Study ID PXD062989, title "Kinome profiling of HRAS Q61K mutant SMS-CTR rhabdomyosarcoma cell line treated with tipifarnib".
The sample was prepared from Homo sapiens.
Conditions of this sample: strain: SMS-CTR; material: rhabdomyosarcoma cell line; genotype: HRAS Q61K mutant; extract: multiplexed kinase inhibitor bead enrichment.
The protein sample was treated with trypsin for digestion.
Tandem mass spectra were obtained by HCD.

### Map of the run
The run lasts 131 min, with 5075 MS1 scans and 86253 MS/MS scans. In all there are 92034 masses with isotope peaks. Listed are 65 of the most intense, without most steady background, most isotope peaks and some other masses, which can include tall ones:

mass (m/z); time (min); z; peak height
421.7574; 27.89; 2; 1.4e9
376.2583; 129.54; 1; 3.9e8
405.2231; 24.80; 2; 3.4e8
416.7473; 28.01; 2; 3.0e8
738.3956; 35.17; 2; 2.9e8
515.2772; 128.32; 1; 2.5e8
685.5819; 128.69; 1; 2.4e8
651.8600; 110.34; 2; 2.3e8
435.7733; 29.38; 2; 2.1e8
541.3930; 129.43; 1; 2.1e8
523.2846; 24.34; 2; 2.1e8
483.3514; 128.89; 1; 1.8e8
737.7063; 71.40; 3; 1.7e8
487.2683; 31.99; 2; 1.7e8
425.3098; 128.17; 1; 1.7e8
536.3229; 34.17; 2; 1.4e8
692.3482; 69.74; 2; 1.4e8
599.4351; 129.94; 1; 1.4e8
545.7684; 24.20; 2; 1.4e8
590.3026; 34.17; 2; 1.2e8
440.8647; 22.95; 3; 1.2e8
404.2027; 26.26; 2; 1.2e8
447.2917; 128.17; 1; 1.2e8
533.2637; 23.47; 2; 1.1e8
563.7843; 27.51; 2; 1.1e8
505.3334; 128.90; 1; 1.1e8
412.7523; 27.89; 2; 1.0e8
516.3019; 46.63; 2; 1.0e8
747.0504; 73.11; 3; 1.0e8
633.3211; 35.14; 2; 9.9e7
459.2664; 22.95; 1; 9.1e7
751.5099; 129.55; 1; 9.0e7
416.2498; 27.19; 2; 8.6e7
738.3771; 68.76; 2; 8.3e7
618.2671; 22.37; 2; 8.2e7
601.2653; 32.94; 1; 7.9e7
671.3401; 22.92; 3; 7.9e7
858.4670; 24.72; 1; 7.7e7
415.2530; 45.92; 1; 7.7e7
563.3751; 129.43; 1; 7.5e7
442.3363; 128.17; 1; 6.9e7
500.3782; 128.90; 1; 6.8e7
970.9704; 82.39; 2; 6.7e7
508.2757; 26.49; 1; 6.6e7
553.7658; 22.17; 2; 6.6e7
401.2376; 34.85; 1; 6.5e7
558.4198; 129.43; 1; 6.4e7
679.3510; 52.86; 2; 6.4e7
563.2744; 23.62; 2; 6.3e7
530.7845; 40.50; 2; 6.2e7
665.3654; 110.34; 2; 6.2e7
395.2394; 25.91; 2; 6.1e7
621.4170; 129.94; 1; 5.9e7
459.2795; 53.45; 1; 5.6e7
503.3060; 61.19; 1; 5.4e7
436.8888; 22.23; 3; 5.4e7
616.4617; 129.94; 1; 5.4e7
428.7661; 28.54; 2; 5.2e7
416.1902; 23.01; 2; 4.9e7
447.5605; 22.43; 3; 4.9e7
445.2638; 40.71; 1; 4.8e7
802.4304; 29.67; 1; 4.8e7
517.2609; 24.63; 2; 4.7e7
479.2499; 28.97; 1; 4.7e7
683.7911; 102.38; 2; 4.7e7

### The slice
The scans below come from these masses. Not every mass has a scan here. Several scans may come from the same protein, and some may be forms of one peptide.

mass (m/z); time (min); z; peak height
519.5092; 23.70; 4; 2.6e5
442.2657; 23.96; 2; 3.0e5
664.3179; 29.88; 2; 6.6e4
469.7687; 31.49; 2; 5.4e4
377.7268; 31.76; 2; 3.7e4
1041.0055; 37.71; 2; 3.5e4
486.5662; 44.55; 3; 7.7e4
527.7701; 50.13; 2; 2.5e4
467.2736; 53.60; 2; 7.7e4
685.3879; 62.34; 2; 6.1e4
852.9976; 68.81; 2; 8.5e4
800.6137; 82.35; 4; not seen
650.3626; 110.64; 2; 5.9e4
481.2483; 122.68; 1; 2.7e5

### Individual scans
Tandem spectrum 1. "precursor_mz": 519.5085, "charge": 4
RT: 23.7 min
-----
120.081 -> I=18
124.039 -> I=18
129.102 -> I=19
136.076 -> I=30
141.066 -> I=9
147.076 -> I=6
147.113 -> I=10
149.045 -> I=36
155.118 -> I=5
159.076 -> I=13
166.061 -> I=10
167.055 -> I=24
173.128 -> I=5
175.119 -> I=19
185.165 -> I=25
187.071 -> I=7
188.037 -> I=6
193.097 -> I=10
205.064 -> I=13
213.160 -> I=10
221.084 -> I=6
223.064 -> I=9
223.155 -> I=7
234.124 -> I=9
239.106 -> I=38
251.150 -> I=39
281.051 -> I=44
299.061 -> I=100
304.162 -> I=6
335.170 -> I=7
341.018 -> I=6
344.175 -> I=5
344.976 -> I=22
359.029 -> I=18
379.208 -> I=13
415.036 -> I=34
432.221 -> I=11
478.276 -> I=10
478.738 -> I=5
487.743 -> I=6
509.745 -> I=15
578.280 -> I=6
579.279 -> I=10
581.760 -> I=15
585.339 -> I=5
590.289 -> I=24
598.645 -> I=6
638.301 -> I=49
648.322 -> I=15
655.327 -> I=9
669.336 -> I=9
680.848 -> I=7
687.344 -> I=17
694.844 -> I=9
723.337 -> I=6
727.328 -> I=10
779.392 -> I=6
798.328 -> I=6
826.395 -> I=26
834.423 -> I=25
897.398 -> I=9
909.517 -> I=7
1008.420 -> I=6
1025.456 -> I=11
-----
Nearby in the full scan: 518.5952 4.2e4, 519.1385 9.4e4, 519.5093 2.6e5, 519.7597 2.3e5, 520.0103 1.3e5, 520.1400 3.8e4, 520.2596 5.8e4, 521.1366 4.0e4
Best hit: LHQVVETSHEDLPASQER
Estimated confidence: secure, 99%
From: Mitotic checkpoint serine/threonine-protein kinase BUB1 (BUB1, O43683)
Identified fragments: 175.119 y1, 223.155 a2, 251.150 b2, 304.162 y2, 335.170 y6-18^2+, 344.175 y6^2+, 379.208 b3, 432.221 y3, 478.276 b4, 590.289 y5, 638.301 b11^2+, 669.336 y6-18, 687.344 y6, 694.844 b12^2+

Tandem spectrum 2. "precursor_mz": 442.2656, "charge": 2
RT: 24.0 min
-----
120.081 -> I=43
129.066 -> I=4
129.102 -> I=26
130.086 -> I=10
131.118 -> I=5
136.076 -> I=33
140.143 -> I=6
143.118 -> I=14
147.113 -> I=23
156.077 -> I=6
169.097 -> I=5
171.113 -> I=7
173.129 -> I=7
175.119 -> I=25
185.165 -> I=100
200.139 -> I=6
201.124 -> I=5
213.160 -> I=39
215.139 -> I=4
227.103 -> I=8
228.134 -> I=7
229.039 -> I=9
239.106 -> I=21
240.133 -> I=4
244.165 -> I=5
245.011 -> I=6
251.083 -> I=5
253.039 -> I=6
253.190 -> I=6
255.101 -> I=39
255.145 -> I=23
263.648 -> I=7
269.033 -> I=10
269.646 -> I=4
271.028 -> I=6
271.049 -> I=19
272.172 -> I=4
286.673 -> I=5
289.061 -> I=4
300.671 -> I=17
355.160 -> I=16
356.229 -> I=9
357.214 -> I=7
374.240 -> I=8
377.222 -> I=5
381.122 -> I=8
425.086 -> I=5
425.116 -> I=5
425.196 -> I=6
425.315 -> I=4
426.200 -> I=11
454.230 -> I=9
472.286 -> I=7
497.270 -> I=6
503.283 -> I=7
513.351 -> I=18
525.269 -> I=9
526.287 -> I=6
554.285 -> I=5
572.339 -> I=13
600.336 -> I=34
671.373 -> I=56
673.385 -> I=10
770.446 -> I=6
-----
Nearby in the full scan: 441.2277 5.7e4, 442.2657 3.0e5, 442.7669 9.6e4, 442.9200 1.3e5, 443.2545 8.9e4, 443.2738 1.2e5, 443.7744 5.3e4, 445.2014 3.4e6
Best hit: LVAPEQVK
Estimated confidence: secure, 99%
From: Cyclin-G-associated kinase (GAK, O14976)
Identified fragments: 129.102 y1-18, 130.086 y1-17, 147.113 y1, 185.165 a2, 213.160 b2, 300.671 y5^2+, 355.160 PEQ internal, 356.229 y3-18, 357.214 y3-17, 374.240 y3, 426.200 APEQ internal, 454.230 PEQV internal, 503.283 y4, 600.336 y5, 671.373 y6, 770.446 y7

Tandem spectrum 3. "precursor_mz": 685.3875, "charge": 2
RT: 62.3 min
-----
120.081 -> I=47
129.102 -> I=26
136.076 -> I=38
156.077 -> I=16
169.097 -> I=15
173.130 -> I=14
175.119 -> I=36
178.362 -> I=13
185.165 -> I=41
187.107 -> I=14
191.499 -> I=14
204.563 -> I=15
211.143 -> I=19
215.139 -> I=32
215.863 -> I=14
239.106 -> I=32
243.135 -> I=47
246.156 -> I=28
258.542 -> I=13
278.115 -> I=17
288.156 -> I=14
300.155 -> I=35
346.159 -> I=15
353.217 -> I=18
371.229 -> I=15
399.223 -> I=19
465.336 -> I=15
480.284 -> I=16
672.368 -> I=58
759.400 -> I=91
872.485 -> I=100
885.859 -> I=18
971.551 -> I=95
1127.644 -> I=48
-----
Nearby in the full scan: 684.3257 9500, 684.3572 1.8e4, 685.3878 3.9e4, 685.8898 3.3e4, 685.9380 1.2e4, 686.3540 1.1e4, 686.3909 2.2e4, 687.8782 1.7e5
Best hit: LEGVVLSPSLEAR
Estimated confidence: secure, 99%
From: ATPase family AAA domain-containing protein 3A (ATAD3A, Q9NVI7) (or a close relative)
Identified fragments: 175.119 y1, 215.139 a2, 243.135 b2, 246.156 y2, 300.155 b3, 371.229 a4, 399.223 b4, 480.284 b5-18, 672.368 y6, 759.400 y7, 872.485 y8, 971.551 y9, 1127.644 y11

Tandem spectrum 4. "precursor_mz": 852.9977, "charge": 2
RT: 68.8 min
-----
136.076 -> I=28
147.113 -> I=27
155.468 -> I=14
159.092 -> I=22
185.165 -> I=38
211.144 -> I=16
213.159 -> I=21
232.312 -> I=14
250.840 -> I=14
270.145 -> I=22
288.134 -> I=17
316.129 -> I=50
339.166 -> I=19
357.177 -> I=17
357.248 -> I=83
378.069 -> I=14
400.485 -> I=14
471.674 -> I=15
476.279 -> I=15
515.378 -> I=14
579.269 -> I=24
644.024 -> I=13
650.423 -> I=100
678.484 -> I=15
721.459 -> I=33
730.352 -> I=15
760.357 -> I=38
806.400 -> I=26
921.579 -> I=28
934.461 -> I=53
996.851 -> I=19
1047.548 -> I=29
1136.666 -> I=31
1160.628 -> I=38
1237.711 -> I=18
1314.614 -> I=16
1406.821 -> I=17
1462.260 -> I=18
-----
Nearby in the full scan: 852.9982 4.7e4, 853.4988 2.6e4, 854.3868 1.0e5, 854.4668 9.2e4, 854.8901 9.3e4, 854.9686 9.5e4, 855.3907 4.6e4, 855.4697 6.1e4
Best hit: LVSPATSQSIAPPVPLK
Estimated confidence: secure, 99%
From: Mitotic checkpoint serine/threonine-protein kinase BUB1 (BUB1, O43683)
Identified fragments: 147.113 y1, 185.165 a2, 213.159 b2, 270.145 PAT internal, 357.177 SPAT internal, 357.248 y3, 650.423 y6, 721.459 y7, 921.579 y9, 1136.666 y11, 1237.711 y12

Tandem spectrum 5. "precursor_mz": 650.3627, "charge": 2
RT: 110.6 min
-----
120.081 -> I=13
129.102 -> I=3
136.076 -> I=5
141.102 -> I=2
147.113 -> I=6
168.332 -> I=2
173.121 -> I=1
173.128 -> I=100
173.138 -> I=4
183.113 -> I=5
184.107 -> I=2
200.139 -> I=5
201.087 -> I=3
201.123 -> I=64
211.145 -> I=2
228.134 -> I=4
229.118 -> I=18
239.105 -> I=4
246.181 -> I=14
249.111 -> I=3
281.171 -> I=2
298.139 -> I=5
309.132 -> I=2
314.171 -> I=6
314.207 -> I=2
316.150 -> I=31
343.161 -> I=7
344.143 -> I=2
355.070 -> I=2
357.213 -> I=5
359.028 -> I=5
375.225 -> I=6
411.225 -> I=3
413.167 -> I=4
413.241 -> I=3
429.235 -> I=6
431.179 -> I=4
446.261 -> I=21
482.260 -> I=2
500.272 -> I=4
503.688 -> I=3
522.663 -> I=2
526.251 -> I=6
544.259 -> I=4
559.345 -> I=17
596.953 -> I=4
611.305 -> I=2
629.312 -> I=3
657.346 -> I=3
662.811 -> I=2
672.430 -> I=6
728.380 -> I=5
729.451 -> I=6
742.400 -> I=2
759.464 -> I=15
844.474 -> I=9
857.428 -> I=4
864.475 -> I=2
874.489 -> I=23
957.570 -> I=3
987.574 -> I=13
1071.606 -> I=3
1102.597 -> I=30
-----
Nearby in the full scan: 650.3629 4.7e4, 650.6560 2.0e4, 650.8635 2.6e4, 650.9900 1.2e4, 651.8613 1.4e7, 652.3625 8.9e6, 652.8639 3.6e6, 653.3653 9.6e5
Best hit: DLNLDGIIAEVK
Estimated confidence: secure, 99%
From: Keratin, type II cuticular Hb4 (KRT84, Q9NSB2) (or a close relative), a common contaminant
Identified fragments: 129.102 y1-18, 147.113 y1, 201.123 a2, 229.118 b2, 246.181 y2, 314.171 IAE internal, 343.161 b3, 357.213 y3-18, 375.225 y3, 413.241 IAEV internal, 429.235 y4-17, 446.261 y4, 559.345 y5, 672.430 y6, 729.451 y7, 844.474 y8, 957.570 y9, 1071.606 y10

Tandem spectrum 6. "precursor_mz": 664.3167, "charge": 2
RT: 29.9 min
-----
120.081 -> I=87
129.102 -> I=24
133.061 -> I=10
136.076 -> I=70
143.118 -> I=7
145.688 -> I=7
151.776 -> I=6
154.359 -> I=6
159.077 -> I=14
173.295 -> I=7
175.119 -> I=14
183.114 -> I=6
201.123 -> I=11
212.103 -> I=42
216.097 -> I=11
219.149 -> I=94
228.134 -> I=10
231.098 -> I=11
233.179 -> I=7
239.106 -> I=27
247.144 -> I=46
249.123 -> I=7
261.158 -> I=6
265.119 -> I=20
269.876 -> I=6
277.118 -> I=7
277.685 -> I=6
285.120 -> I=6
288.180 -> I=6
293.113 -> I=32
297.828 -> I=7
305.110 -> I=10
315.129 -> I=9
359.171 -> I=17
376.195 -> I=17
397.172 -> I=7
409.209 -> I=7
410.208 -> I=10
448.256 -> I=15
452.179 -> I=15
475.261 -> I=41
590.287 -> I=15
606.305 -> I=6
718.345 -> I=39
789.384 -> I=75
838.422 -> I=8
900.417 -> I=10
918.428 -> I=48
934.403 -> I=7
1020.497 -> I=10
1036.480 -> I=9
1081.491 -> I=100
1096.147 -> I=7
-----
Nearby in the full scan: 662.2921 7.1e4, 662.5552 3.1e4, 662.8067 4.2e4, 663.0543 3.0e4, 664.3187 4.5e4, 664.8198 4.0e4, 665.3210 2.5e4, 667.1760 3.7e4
Best hit: FVYEAQDVGSGR
Estimated confidence: secure, 99%
From: Cyclin-G-associated kinase (GAK, O14976)
Identified fragments: 120.081 imm. F, 136.076 imm. Y, 175.119 y1, 219.149 a2, 247.144 b2, 265.119 YE-28 internal, 293.113 YE internal, 315.129 AQD internal, 359.171 y4-17, 376.195 y4, 410.208 b3, 475.261 y5, 590.287 y6, 718.345 y7, 789.384 y8, 900.417 y9-18, 918.428 y9, 1081.491 y10

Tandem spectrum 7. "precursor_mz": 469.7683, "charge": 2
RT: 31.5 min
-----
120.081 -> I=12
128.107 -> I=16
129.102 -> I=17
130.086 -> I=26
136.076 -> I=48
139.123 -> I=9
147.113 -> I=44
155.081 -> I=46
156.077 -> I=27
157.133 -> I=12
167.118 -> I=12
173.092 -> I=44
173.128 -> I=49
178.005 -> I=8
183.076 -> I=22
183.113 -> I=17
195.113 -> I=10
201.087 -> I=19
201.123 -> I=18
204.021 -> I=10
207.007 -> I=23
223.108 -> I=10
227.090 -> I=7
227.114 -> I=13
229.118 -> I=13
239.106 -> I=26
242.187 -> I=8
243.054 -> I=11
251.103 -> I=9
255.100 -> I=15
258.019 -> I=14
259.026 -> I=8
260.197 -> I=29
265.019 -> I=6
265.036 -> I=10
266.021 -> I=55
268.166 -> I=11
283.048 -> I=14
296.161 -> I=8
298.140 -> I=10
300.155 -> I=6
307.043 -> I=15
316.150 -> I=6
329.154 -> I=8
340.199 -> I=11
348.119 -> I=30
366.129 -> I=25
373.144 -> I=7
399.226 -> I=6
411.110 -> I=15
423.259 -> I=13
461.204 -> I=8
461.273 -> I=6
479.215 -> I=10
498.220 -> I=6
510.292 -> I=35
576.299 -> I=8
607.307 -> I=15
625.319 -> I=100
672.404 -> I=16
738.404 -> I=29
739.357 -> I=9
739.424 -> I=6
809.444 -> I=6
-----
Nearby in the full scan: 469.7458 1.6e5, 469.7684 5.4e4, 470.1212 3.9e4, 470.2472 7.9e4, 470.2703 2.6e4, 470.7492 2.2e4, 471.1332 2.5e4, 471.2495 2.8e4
Best hit: VTAEVVLAH
Estimated confidence: uncertain, 50%
From: Dolichyl-diphosphooligosaccharide--protein glycosyltransferase subunit 1 (RPN1, P04843), if the peptide is right
Identified fragments: 156.077 y1, 173.128 a2, 183.113 b2-18, 201.123 b2, 227.114 y2, 340.199 y3

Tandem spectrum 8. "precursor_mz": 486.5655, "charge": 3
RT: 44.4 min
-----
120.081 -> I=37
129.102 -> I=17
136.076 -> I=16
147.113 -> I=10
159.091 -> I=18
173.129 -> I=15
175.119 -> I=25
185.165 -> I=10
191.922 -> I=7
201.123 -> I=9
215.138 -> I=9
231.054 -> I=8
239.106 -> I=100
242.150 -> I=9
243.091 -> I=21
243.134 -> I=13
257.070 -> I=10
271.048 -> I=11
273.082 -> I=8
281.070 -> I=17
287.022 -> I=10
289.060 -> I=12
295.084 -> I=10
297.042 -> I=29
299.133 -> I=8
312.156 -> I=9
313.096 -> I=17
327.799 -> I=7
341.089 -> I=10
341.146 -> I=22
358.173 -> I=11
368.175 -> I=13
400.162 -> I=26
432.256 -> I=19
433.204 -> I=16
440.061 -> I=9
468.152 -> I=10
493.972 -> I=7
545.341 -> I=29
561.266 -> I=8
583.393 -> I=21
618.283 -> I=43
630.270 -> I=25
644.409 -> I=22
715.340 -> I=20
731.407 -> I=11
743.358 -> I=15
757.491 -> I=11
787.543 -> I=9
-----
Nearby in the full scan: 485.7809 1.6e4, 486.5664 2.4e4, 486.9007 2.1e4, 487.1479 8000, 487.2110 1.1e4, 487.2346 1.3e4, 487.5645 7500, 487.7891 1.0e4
Best hit: MVHFDLPGQEER
Estimated confidence: secure, 99%
From: ATPase family AAA domain-containing protein 3A (ATAD3A, Q9NVI7) (or a close relative)
Identified fragments: 120.081 imm. F, 175.119 y1, 358.173 y6^2+, 368.175 b3, 400.162 HFD internal, 433.204 y3, 561.266 y4, 618.283 y5, 630.270 b5, 715.340 y6, 743.358 b6

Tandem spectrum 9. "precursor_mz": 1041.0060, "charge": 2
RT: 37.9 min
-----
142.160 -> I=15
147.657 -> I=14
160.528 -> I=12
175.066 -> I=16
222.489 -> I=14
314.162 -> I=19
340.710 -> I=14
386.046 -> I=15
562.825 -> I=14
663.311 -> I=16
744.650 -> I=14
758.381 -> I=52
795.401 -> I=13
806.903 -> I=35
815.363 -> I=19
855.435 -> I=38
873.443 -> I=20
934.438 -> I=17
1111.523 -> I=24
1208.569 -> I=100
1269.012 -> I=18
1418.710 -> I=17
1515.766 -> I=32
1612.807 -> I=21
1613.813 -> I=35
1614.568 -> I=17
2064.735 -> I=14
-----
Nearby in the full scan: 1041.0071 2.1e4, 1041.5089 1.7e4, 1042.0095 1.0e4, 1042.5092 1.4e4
Best hit: GEGAGPPPPLPPAQPGAEGGGDR
Estimated confidence: probable, 90%
From: ATPase family AAA domain-containing protein 3A (ATAD3A, Q9NVI7) (or a close relative)
Identified fragments: 663.311 b8, 758.381 y16^2+, 806.903 y17^2+, 815.363 y9, 855.435 y18^2+, 873.443 b10, 1111.523 y12, 1208.569 y13, 1418.710 y15, 1515.766 y16, 1612.807 y17, 1613.813 y17 isotope

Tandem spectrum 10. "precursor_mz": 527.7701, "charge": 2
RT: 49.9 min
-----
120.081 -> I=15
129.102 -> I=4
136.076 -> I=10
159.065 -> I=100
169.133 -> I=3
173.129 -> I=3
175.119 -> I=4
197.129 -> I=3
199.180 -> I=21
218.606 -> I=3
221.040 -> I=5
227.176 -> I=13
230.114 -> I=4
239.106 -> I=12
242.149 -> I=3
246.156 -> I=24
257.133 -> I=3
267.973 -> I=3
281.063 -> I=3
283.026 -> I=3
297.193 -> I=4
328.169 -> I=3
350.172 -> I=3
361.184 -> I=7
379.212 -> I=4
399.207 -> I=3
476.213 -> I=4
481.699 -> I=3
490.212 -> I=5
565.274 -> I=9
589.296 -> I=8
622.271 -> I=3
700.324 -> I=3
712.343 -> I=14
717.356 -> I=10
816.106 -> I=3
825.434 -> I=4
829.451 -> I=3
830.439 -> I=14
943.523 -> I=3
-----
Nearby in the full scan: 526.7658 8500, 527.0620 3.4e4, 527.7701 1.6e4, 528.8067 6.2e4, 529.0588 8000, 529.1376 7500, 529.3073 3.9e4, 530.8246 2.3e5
Best hit: AGTLFGEGFR
Estimated confidence: probable, 85%
From: ATPase family AAA domain-containing protein 3A (ATAD3A, Q9NVI7) (or a close relative)
Identified fragments: 120.081 imm. F, 175.119 y1, 230.114 b3, 379.212 y3, 565.274 y5, 712.343 y6, 825.434 y7

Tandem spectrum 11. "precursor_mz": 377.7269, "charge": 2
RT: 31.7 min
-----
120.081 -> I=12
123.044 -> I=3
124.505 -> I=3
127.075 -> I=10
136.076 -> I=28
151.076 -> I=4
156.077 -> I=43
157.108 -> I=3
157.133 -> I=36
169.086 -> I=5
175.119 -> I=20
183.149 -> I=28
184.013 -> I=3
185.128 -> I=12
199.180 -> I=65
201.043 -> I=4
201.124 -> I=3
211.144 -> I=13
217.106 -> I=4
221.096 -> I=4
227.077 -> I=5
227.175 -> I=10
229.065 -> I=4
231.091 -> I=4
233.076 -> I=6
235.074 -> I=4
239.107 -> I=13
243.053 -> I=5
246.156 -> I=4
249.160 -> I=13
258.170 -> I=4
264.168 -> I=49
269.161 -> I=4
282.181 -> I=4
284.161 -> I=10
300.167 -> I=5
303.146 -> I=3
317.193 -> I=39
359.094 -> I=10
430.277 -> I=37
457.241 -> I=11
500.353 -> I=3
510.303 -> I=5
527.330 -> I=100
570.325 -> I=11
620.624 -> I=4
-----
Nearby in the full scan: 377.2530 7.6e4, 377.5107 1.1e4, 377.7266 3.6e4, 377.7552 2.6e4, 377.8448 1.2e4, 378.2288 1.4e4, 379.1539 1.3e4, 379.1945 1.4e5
Best hit: ALLSTLH
Estimated confidence: probable, 90%
From: Cyclin-G-associated kinase (GAK, O14976)
Identified fragments: 156.077 y1, 157.133 a2, 185.128 b2, 269.161 y2, 457.241 y4, 570.325 y5

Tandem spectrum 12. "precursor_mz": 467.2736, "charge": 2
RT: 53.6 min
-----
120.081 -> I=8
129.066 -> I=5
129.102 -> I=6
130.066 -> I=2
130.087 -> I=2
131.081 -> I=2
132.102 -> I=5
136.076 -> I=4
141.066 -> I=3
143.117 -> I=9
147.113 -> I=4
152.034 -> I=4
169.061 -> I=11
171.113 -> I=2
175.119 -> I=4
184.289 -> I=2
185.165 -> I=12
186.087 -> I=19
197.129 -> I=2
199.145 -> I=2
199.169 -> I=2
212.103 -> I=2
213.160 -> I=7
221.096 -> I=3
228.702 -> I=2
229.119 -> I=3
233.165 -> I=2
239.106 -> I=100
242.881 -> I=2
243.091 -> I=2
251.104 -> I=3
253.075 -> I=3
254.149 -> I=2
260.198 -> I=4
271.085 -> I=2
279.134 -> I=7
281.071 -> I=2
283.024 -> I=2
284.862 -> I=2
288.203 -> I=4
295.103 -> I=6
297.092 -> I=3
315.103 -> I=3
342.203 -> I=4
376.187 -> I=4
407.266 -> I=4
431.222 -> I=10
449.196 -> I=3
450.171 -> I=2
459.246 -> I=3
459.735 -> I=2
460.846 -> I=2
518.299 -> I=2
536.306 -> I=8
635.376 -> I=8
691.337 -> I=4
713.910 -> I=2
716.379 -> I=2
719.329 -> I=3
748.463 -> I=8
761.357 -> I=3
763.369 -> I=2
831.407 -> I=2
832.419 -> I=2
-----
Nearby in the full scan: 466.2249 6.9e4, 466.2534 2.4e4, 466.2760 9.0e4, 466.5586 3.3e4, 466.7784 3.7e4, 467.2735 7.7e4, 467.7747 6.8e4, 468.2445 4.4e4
Best hit: GQLVEFLK
Estimated confidence: secure, 99%
From: Cyclin-G-associated kinase (GAK, O14976)
Identified fragments: 120.081 imm. F, 129.102 y1-18, 130.087 y1-17, 147.113 y1, 169.061 b2-17, 186.087 b2, 260.198 y2, 342.203 LVE internal, 376.187 VEF internal, 407.266 y3, 518.299 y4-18, 536.306 y4, 635.376 y5, 748.463 y6

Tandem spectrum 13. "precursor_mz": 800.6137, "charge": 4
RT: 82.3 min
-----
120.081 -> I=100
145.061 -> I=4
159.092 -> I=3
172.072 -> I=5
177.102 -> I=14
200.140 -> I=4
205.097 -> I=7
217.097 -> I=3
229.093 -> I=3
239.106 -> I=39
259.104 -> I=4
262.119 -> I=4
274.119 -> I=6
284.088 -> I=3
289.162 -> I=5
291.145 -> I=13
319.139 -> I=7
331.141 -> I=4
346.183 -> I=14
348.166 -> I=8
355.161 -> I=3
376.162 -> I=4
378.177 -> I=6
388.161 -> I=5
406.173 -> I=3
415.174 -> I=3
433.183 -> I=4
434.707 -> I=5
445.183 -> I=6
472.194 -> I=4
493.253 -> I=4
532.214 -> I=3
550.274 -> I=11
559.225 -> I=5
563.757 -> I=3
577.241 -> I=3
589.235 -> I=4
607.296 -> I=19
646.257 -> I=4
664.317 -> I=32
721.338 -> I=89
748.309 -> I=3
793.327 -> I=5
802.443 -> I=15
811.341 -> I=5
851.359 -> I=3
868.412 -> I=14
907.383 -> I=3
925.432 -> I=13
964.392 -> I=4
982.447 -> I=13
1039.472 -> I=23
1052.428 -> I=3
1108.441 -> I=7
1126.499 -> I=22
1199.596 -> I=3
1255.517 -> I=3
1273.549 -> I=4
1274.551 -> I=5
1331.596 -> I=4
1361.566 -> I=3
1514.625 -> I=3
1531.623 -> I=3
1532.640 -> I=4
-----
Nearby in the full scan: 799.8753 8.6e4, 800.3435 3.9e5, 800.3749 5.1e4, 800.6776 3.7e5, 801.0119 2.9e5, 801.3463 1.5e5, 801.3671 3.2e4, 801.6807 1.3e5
Best hit: no reliable match

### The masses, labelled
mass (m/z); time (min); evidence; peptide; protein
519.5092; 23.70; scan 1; LHQVVETSHEDLPASQER; BUB1
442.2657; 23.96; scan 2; LVAPEQVK; GAK
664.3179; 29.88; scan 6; FVYEAQDVGSGR; GAK
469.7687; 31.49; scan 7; VTAEVVLAH (uncertain); RPN1, if the peptide is right
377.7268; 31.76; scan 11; ALLSTLH; GAK
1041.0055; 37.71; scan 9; GEGAGPPPPLPPAQPGAEGGGDR; ATAD3A (or a close relative)
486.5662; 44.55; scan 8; MVHFDLPGQEER; ATAD3A (or a close relative)
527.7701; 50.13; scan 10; AGTLFGEGFR; ATAD3A (or a close relative)
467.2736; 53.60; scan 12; GQLVEFLK; GAK
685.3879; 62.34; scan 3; LEGVVLSPSLEAR; ATAD3A (or a close relative)
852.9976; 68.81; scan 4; LVSPATSQSIAPPVPLK; BUB1
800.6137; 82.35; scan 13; no label; -
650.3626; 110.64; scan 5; DLNLDGIIAEVK; KRT84 (or a close relative), a contaminant
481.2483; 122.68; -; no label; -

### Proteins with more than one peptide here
- Scans 1 and 4: 2 peptides of Mitotic checkpoint serine/threonine-protein kinase BUB1 (BUB1, O43683). These scans cover residues 300-317 and 373-389 of its 1085 residues.
- Scans 2, 6, 11 and 12: 4 peptides of Cyclin-G-associated kinase (GAK, O14976). These scans cover residues 53-64, 128-135, 1233-1239 and 1257-1264 of its 1311 residues.
- Scans 3, 8, 9 and 10: 4 peptides of ATPase family AAA domain-containing protein 3A (ATAD3A, Q9NVI7). These scans cover residues 13-35, 229-238, 315-327 and 470-481 of its 586 residues. Each could also come from a close relative.